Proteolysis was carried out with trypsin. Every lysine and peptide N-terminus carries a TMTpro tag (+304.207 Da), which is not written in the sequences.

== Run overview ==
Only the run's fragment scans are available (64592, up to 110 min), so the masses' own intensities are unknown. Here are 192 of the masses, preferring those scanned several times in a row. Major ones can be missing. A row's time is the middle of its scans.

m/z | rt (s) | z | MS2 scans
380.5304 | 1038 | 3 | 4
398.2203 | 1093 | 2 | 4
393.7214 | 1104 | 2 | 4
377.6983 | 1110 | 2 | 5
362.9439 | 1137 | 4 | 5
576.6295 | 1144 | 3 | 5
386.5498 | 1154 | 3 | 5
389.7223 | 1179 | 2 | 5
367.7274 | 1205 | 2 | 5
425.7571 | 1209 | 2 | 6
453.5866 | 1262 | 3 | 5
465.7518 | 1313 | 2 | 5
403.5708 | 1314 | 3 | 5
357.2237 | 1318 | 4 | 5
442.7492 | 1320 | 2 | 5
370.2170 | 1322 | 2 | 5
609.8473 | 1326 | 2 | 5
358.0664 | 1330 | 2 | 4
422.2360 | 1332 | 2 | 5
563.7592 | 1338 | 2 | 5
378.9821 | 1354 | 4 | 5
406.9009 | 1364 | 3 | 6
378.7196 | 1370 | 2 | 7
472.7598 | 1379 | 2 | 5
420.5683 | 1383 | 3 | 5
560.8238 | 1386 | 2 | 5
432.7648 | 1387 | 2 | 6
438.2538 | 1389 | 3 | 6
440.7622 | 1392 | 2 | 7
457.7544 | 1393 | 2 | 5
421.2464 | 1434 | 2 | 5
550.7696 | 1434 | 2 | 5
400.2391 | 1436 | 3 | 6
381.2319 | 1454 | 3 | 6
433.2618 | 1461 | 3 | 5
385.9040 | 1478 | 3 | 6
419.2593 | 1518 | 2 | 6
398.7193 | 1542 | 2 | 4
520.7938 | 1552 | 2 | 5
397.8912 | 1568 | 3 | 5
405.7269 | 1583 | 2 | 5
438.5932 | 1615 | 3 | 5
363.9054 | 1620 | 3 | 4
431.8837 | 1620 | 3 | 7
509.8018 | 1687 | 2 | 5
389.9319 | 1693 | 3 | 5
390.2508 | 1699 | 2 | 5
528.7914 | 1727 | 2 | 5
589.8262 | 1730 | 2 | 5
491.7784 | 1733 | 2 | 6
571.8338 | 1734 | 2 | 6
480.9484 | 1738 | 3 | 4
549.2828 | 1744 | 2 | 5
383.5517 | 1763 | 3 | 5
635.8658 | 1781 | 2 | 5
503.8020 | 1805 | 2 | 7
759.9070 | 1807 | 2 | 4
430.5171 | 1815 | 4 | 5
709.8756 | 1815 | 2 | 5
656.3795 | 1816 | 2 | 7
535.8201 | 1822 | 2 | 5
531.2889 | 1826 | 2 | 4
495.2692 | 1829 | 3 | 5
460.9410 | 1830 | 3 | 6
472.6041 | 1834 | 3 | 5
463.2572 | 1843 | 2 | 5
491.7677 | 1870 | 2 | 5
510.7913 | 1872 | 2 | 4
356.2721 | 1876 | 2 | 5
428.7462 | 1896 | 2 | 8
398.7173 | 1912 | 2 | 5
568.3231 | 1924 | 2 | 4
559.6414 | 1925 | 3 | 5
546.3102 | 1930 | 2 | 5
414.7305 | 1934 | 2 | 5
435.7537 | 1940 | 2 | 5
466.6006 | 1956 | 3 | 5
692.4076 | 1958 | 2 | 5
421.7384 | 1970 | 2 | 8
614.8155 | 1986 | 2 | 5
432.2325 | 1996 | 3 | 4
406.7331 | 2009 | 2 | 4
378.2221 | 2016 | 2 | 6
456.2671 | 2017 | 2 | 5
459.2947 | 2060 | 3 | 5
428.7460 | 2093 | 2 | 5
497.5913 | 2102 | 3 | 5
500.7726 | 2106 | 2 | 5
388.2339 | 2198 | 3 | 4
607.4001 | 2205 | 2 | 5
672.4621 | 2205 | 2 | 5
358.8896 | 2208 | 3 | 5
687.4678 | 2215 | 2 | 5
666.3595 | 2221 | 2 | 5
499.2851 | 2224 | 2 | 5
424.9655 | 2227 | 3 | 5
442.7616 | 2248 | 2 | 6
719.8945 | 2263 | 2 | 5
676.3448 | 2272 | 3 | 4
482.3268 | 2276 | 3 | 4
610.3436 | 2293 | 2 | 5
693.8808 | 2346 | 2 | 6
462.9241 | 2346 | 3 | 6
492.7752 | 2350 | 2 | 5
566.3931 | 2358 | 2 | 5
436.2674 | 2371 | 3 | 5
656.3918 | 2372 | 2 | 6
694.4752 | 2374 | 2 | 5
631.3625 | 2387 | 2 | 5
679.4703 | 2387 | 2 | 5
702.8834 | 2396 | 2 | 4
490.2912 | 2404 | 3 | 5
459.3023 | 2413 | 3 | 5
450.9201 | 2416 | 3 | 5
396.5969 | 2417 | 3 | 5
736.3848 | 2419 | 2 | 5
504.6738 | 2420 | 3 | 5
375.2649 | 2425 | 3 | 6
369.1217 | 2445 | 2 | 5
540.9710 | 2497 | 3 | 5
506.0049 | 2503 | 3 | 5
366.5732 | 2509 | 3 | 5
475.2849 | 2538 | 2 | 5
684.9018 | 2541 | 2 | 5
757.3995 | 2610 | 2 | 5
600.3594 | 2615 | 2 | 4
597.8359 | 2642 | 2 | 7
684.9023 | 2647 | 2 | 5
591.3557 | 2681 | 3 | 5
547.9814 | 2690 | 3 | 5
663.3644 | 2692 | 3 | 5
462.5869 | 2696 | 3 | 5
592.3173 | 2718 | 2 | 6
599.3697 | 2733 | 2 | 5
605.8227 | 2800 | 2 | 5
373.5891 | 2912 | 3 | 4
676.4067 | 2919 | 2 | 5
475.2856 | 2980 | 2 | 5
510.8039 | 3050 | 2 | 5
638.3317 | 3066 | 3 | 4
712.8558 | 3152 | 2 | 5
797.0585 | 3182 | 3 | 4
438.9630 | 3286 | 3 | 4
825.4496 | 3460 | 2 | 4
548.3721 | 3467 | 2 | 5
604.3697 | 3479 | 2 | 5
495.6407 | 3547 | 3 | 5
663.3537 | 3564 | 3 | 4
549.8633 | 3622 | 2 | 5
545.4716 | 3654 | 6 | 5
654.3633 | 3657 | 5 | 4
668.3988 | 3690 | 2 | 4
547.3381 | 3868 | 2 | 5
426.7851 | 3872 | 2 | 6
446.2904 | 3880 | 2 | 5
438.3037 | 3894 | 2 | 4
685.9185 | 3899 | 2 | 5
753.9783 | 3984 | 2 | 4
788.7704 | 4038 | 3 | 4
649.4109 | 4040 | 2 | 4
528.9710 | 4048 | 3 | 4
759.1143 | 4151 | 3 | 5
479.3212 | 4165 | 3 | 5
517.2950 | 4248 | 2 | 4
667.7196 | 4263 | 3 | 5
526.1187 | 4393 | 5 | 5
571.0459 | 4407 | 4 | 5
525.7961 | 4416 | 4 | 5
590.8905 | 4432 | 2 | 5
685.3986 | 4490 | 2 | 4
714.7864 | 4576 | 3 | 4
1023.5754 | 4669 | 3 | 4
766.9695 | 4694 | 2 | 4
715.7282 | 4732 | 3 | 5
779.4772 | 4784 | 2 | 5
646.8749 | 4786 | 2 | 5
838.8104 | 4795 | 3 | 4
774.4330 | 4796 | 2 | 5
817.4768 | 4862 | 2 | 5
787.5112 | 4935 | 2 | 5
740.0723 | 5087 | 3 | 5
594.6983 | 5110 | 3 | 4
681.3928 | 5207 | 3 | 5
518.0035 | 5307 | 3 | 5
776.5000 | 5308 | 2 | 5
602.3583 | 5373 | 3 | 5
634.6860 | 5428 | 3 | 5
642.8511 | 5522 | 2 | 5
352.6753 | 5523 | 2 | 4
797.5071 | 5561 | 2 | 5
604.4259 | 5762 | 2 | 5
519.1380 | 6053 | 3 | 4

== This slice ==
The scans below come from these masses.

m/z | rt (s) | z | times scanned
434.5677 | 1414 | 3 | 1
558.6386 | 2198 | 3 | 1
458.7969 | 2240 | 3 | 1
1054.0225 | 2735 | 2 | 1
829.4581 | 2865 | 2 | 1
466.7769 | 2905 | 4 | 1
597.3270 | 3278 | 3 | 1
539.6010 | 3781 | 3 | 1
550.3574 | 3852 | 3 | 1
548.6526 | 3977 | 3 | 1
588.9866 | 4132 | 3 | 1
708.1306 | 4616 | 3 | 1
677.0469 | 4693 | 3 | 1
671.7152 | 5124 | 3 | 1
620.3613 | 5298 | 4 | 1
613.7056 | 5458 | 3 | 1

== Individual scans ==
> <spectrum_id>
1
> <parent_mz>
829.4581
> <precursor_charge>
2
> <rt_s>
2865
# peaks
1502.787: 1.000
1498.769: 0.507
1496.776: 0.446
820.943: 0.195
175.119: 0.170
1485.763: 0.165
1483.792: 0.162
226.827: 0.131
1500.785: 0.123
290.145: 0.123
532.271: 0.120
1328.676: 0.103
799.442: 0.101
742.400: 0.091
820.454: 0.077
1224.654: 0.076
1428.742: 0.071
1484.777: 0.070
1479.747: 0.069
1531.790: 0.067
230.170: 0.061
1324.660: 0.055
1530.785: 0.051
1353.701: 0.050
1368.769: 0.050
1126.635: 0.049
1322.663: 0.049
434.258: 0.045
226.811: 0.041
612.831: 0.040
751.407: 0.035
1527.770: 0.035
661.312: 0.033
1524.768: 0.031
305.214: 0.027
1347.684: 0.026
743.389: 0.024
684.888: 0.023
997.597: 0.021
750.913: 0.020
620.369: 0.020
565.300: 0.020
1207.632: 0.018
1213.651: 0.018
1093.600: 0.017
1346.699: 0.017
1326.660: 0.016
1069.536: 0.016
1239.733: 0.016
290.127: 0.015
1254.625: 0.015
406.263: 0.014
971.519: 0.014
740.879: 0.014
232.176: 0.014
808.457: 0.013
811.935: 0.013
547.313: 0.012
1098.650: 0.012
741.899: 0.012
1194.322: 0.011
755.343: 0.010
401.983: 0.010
Match: EMKELEDR, probability 99%
Peaks accounted for: 175.119 y1, 290.145 y2, 305.214 whole tag, 406.263 a1, 434.258 b1, 532.271 y4, 547.313 y6++, 565.300 b2, 612.831 y7++, 620.369 b5++, 661.312 y5, 684.888 b6++, 742.400 b7++, 820.454 prec-H2O++, 820.943 prec-NH3++, 997.597 b3, 1098.650 a4, 1126.635 b4, 1207.632 y7-NH3, 1224.654 y7, 1239.733 b5, 1368.769 b6, 1483.792 b7

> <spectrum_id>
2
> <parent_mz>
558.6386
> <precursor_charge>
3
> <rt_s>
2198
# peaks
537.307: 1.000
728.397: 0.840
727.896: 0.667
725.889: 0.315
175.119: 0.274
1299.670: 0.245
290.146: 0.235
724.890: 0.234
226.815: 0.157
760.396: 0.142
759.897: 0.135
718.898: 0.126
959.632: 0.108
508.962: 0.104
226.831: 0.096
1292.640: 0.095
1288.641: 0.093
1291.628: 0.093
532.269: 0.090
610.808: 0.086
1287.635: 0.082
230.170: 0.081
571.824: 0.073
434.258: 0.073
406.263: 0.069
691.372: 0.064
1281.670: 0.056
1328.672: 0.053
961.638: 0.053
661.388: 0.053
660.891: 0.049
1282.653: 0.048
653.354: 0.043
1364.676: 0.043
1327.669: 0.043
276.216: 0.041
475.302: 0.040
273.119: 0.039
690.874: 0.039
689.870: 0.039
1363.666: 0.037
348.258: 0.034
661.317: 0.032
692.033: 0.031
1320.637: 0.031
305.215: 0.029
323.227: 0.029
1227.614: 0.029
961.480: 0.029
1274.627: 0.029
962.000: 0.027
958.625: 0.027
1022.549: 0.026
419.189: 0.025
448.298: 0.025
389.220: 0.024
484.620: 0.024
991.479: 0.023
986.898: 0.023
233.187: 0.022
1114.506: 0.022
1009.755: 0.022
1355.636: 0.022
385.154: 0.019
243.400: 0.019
Against scan 1, this peptide measures about 15.99 Da heavier. The peaks in common include scan 1's b1, y1, y2, y4 and y5.
Match: EM[Oxidation]KELEDR, probability 90%
Peaks accounted for: 175.119 y1, 273.119 y2-NH3, 290.146 y2, 305.215 whole tag, 406.263 a1, 419.189 y3, 434.258 b1, 532.269 y4, 537.307 prec-CH4SO+++, 571.824 b4++, 661.317 y5

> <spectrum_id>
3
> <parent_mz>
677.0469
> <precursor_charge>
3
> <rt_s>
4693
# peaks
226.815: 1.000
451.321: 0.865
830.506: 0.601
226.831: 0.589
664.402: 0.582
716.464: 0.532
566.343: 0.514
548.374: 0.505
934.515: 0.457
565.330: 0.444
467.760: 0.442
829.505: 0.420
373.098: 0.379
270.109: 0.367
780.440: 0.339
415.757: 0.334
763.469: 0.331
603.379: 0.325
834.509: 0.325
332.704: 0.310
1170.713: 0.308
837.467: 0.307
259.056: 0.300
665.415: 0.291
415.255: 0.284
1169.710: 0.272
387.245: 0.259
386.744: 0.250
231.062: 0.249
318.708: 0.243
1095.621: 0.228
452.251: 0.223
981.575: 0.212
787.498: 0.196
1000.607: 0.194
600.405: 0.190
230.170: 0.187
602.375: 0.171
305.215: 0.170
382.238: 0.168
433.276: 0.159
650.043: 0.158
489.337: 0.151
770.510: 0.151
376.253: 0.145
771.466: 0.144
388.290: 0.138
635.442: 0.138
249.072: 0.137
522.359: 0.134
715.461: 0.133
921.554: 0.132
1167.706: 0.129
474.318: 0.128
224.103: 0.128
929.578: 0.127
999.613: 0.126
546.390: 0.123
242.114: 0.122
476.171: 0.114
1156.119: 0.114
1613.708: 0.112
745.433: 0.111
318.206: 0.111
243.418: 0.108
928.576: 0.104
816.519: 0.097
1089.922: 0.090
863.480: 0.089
Match: M[Oxidation]LVVAFNPGDVDK, probability 99%
Peaks accounted for: 270.109 int PGD, 305.215 whole tag, 451.321 y1, 452.251 b1, 467.760 y6++, 565.330 b2, 566.343 y2, 600.405 b3-CH4SO, 664.402 b3, 665.415 y3, 763.469 b4, 770.510 b5-CH4SO, 780.440 y4, 834.509 b5, 837.467 y5, 934.515 y6, 981.575 b6, 1095.621 b7

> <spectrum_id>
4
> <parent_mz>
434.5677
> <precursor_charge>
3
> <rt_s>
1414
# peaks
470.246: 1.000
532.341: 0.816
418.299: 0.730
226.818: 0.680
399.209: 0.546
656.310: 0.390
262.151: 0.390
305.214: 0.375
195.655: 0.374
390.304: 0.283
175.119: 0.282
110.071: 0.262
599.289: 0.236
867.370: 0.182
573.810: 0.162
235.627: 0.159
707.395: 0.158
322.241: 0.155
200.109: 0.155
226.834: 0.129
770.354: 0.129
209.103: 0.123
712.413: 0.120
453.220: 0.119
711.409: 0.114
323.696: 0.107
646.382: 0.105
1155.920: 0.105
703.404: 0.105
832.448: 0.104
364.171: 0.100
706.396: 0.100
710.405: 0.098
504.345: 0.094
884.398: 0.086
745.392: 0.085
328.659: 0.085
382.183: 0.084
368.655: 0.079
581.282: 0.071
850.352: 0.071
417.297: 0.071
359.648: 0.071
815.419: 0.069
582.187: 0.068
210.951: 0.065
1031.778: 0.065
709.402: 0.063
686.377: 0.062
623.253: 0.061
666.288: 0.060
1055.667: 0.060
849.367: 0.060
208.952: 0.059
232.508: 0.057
Match: INNGEAHSR, probability 99%
Peaks accounted for: 110.071 imm H, 175.119 y1, 200.109 y3++, 209.103 int AH, 235.627 y4++, 262.151 y2, 305.214 whole tag, 328.659 y6++, 382.183 y3-NH3, 390.304 a1, 399.209 y3, 418.299 b1, 453.220 y4-NH3, 470.246 y4, 504.345 a2, 532.341 b2, 581.282 y5-H2O, 599.289 y5, 646.382 b3, 656.310 y6, 686.377 b4-NH3, 703.404 b4, 770.354 y7, 815.419 b5-NH3, 832.448 b5, 867.370 y8-NH3, 884.398 y8

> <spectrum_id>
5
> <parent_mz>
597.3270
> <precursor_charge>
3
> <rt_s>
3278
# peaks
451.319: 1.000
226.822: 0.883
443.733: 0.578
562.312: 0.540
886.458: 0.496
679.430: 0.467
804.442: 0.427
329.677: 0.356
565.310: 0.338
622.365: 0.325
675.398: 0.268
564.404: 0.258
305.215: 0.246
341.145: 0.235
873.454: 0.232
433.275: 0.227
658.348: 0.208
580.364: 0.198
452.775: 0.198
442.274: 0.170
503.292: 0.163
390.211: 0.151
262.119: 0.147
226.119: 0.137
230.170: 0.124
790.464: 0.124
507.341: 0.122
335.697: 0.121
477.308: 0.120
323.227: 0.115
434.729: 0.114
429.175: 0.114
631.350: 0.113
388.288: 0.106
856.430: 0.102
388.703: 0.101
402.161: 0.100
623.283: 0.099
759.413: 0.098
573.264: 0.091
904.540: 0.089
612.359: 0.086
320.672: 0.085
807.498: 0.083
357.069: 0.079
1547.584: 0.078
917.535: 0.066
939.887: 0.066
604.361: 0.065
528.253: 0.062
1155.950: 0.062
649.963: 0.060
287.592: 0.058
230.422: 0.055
Match: QELEINQQLSQR, probability 99%
Peaks accounted for: 305.215 whole tag, 390.211 y3, 433.275 b1, 503.292 y4, 562.312 b2, 631.350 y5, 675.398 b3, 759.413 y6, 804.442 b4, 856.430 y7-NH3, 873.454 y7, 917.535 b5

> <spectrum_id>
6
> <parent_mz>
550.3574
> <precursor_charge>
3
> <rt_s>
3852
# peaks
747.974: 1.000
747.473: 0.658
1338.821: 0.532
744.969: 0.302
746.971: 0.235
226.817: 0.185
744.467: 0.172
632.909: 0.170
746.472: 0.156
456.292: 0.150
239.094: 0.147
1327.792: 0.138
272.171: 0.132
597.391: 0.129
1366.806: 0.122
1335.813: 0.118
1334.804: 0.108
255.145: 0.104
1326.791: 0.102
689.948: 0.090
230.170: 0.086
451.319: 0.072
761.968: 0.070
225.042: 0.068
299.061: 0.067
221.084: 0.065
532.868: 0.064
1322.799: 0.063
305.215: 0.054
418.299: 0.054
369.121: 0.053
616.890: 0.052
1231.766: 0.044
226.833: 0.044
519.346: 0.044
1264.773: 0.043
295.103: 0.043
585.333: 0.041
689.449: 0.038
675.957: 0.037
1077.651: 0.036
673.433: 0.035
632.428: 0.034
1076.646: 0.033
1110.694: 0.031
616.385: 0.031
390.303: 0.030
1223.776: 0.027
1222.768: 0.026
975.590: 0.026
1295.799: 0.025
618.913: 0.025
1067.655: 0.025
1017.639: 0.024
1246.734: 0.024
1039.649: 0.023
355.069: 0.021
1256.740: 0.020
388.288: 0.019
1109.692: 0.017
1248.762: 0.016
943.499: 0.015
Match: ITIKEAIPR, probability 99%
Peaks accounted for: 255.145 y2-NH3, 272.171 y2, 305.215 whole tag, 390.303 a1, 418.299 b1, 456.292 y4, 519.346 b2, 532.868 b4++, 585.333 y5, 597.391 b5++, 616.385 y8++, 632.428 b3, 632.909 b6++, 689.449 b7++, 1017.639 y6, 1231.766 y8

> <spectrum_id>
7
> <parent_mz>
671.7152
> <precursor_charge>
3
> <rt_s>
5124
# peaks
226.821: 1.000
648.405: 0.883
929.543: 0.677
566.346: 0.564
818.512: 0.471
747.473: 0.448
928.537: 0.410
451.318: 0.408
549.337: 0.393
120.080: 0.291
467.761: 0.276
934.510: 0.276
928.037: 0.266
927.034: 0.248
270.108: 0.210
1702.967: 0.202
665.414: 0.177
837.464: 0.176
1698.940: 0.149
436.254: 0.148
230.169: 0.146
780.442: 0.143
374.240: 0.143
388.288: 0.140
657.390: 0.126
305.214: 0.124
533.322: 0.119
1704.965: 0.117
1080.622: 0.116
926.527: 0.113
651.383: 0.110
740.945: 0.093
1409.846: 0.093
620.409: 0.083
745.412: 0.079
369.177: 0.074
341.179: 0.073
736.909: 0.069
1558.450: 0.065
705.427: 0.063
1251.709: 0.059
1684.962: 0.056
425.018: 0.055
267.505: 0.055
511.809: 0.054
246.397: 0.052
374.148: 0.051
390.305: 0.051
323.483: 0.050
Relative to scan 3, this peptide measures about 16.00 Da lighter. The peaks in common include scan 3's y1, y2, y3, y4, y5, y6 and y6++. Shifted by that mass: scan 3's b1 to 436.254, b2 to 549.337, b3 to 648.405, b4 to 747.473, b5 to 818.512.
Match: MLVVAFNPGDVDK, probability 99%
Peaks accounted for: 120.080 imm F, 270.108 int PGD, 305.214 whole tag, 369.177 int PGDV, 436.254 b1, 451.318 y1, 467.761 y6++, 549.337 b2, 566.346 y2, 620.409 a3, 648.405 b3, 665.414 y3, 747.473 b4, 780.442 y4, 818.512 b5, 837.464 y5, 934.510 y6

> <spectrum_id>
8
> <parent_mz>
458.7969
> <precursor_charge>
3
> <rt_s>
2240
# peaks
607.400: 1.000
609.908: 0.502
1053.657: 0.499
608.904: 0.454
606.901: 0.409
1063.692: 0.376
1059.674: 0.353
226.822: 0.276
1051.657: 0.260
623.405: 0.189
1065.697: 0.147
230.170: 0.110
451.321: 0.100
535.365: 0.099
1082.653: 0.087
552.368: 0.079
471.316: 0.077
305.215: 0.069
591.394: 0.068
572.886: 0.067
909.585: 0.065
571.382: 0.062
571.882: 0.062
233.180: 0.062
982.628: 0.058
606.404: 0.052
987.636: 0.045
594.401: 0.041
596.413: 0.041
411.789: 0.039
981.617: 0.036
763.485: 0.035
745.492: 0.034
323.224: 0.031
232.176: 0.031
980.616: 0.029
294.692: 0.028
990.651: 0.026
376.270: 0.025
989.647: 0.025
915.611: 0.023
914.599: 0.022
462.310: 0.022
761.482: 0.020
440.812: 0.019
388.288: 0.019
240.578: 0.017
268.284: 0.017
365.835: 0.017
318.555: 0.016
Match: unidentified

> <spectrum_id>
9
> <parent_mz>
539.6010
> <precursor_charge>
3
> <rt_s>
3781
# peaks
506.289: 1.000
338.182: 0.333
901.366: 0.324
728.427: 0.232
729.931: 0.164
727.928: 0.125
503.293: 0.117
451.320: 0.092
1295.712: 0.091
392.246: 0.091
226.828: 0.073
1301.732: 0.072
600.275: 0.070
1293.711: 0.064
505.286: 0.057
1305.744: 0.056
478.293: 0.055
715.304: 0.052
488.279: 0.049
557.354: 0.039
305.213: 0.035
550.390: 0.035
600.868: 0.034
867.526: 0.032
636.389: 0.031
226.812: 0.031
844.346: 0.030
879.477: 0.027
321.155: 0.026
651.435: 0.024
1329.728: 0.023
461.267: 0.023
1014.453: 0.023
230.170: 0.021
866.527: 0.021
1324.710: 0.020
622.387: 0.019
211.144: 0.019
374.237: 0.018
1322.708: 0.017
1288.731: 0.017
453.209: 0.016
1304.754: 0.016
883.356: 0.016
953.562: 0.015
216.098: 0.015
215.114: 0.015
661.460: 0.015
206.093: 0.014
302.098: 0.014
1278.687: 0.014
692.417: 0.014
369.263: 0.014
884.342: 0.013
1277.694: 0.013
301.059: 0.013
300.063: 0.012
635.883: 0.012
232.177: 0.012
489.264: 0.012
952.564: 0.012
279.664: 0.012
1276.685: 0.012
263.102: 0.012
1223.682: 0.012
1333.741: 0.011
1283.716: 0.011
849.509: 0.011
Match: SNPLGEDFDYR, probability 99%
Peaks accounted for: 211.144 int PL, 263.102 int DF, 302.098 int GED, 305.213 whole tag, 321.155 y2-NH3, 338.182 y2, 392.246 b1, 453.209 y3, 478.293 a2, 488.279 b2-H2O, 489.264 b2-NH3, 506.289 b2, 600.275 y4, 715.304 y5, 844.346 y6, 883.356 y7-H2O, 884.342 y7-NH3, 901.366 y7, 1014.453 y8

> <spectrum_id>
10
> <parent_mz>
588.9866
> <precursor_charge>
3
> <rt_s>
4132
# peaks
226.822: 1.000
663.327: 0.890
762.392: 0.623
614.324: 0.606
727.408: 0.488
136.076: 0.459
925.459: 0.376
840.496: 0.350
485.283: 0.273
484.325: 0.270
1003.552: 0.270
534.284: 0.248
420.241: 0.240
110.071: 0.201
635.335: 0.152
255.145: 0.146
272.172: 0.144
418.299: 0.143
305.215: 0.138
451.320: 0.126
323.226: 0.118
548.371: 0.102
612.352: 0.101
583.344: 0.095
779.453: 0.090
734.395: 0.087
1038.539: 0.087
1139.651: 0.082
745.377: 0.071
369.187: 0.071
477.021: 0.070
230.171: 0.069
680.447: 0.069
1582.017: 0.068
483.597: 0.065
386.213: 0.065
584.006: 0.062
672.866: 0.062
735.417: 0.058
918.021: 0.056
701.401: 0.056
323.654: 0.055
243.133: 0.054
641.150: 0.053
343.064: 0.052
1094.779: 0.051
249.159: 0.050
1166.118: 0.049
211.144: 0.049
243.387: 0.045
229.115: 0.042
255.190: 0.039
Match: DNEVYLIEVNPR, probability 99%
Peaks accounted for: 136.076 imm Y, 243.133 int IE, 255.145 y2-NH3, 272.172 y2, 305.215 whole tag, 369.187 y3-NH3, 386.213 y3, 420.241 b1, 485.283 y4, 534.284 b2, 614.324 y5, 635.335 a3, 663.327 b3, 727.408 y6, 734.395 a4, 745.377 b4-NH3, 762.392 b4, 840.496 y7, 925.459 b5, 1003.552 y8, 1038.539 b6

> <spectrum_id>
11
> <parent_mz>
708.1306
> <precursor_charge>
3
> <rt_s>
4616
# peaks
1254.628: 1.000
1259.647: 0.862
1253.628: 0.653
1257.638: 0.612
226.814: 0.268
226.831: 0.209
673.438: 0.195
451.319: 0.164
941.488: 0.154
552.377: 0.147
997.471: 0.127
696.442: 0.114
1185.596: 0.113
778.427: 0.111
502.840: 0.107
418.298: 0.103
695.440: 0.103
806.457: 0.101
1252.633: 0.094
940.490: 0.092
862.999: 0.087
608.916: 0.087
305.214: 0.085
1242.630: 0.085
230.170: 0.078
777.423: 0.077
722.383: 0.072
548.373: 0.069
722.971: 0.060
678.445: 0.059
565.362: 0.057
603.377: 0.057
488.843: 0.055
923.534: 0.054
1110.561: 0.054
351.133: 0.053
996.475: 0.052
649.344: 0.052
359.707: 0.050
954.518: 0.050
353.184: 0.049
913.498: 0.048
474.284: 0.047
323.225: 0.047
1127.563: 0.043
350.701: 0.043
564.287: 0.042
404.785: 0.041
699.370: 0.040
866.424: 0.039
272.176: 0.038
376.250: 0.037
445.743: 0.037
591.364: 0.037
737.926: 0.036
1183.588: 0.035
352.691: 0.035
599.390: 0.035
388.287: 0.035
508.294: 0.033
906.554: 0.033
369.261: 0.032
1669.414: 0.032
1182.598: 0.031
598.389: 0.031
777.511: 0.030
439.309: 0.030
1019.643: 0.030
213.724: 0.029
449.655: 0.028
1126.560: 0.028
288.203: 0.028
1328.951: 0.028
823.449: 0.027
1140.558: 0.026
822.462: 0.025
Match: KAPVVIEVLNK, probability 90%
Peaks accounted for: 305.214 whole tag, 369.261 b1++, 451.319 y1, 502.840 b4++, 552.377 b5++, 565.362 y2, 608.916 b6++, 673.438 b7++, 678.445 y3, 722.971 b8++, 777.511 y4, 906.554 y5, 1019.643 y6
Probably co-isolated: LMNNYWIR (2+), giving 288.203 y2, 474.284 y3, 777.423 b4, 940.490 b5, 996.475 y7, 1126.560 b6

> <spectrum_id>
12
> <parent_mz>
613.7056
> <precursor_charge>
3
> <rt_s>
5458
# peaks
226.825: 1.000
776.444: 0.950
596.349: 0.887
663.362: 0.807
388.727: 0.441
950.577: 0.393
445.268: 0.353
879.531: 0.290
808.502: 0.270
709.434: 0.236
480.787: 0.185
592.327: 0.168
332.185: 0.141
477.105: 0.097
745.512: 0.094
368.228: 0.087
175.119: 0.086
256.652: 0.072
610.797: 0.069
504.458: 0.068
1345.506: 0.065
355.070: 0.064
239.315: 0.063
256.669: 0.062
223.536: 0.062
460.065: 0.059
Match: SEAALLAAVLPNPLR, probability 99%
Peaks accounted for: 175.119 y1, 368.228 y3-NH3, 592.327 b3, 596.349 y5, 663.362 b4, 709.434 y6, 776.444 b5, 808.502 y7, 879.531 y8, 950.577 y9

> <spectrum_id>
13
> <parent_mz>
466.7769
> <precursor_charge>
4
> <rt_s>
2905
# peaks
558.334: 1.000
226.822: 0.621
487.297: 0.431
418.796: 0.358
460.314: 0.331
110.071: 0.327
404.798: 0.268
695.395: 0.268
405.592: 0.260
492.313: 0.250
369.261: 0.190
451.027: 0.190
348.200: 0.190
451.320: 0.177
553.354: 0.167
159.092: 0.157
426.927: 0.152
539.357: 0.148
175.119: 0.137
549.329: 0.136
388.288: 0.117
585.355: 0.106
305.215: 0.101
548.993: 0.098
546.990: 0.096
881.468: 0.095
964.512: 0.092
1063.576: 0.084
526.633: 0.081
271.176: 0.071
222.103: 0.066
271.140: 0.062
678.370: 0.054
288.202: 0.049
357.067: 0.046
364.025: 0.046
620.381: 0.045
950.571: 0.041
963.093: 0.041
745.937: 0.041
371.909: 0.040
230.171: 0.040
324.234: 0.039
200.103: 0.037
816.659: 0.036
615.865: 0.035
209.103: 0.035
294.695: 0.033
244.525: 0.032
Match: KVM[Oxidation]WHAAQIR, probability 99%
Peaks accounted for: 110.071 imm H, 159.092 imm W, 175.119 y1, 200.103 int AQ, 209.103 int HA, 271.140 int AAQ, 271.176 y2-NH3, 288.202 y2, 305.215 whole tag, 348.200 y6++, 369.261 b1++, 418.796 b2++, 487.297 y4, 492.313 b3++, 558.334 y5, 585.355 b4++, 678.370 y6-NH3, 695.395 y6, 881.468 y7, 964.512 y8-CH4SO, 1063.576 y9-CH4SO

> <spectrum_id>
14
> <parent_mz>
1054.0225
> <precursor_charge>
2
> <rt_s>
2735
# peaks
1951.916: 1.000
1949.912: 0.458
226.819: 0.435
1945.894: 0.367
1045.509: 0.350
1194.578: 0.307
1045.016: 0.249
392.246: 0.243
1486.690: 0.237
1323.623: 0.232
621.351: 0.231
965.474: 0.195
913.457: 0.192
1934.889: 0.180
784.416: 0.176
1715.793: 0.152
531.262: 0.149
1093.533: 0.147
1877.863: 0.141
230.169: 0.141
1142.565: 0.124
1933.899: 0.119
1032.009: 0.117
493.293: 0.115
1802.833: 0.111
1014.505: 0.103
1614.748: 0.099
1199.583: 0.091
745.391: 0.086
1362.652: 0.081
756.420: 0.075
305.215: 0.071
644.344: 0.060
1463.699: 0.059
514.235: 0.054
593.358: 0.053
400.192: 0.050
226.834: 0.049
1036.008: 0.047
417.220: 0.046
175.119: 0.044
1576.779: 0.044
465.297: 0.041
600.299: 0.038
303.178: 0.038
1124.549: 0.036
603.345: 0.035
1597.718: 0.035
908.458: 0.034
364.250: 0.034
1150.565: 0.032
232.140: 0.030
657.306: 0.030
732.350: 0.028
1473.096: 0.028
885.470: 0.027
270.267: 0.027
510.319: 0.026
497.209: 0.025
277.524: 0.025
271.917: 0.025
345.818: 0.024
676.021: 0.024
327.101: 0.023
Match: STQYETQGYTINNAGR, probability 99%
Peaks accounted for: 175.119 y1, 232.140 y2, 303.178 y3, 305.215 whole tag, 364.250 a1, 392.246 b1, 400.192 y4-NH3, 417.220 y4, 465.297 a2, 493.293 b2, 514.235 y5-NH3, 531.262 y5, 593.358 a3, 603.345 b3-H2O, 621.351 b3, 644.344 y6, 745.391 y7, 756.420 a4, 784.416 b4, 908.458 y8, 913.457 b5, 965.474 y9, 1014.505 b6, 1045.016 prec-H2O++, 1045.509 prec-NH3++, 1093.533 y10, 1124.549 b7-H2O, 1142.565 b7, 1194.578 y11, 1199.583 b8, 1323.623 y12, 1362.652 b9, 1463.699 b10, 1486.690 y13, 1576.779 b11, 1597.718 y14-NH3, 1614.748 y14, 1715.793 y15

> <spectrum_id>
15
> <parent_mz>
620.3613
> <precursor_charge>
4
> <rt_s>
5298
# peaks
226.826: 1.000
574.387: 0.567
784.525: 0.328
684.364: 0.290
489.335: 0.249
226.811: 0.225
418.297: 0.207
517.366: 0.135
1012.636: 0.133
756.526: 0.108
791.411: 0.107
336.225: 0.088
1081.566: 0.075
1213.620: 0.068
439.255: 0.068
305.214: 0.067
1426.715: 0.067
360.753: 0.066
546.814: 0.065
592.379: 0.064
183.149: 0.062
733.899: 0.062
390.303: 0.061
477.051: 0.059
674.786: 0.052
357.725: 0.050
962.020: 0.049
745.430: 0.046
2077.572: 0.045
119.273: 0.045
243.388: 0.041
Match: LVGPLIDVMGSAGEDLKR, probability 99%
Peaks accounted for: 305.214 whole tag, 360.753 y3++, 390.303 a1, 418.297 b1, 439.255 int PLID, 517.366 b2, 546.814 y7++, 574.387 b3, 684.364 y10++, 733.899 y11++, 756.526 a5, 784.525 b5, 791.411 y12++, 1012.636 b7

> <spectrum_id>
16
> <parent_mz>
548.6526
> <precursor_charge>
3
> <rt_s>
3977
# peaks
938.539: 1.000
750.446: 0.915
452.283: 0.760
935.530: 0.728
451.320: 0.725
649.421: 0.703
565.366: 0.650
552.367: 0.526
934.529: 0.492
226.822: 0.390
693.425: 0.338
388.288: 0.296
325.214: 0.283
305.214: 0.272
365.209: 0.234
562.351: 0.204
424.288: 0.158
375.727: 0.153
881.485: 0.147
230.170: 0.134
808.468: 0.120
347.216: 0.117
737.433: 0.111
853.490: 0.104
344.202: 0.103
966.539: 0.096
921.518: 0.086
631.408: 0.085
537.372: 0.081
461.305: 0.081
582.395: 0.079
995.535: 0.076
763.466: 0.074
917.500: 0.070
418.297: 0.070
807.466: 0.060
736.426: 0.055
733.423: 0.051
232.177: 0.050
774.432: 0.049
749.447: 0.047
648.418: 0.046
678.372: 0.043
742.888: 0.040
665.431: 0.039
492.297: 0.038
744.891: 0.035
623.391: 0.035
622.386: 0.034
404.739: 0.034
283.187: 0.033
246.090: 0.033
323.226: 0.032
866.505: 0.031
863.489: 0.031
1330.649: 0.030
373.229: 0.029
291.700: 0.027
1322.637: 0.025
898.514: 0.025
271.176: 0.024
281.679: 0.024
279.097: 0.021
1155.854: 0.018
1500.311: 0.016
Match: FIQGMNPTK, probability 99%
Peaks accounted for: 246.090 int MN, 305.214 whole tag, 325.214 y3++, 373.229 y4-H2O++, 424.288 a1, 451.320 y1, 452.283 b1, 537.372 a2, 552.367 y2, 565.366 b2, 631.408 y3-H2O, 649.421 y3, 665.431 a3, 693.425 b3, 733.423 b4-NH3, 750.446 b4, 763.466 y4, 853.490 a5, 881.485 b5, 995.535 b6

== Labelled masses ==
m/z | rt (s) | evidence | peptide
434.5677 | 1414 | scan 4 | INNGEAHSR
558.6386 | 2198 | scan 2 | EM[Oxidation]KELEDR
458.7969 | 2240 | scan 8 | not assigned
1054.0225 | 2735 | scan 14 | STQYETQGYTINNAGR
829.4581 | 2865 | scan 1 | EMKELEDR
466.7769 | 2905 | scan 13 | KVM[Oxidation]WHAAQIR
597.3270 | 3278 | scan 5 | QELEINQQLSQR
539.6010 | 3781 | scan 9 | SNPLGEDFDYR
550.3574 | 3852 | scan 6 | ITIKEAIPR
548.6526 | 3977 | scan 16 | FIQGMNPTK
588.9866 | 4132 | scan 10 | DNEVYLIEVNPR
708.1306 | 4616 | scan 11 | KAPVVIEVLNK
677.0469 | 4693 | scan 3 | M[Oxidation]LVVAFNPGDVDK
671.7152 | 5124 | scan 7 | MLVVAFNPGDVDK
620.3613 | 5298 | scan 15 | LVGPLIDVMGSAGEDLKR
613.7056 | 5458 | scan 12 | SEAALLAAVLPNPLR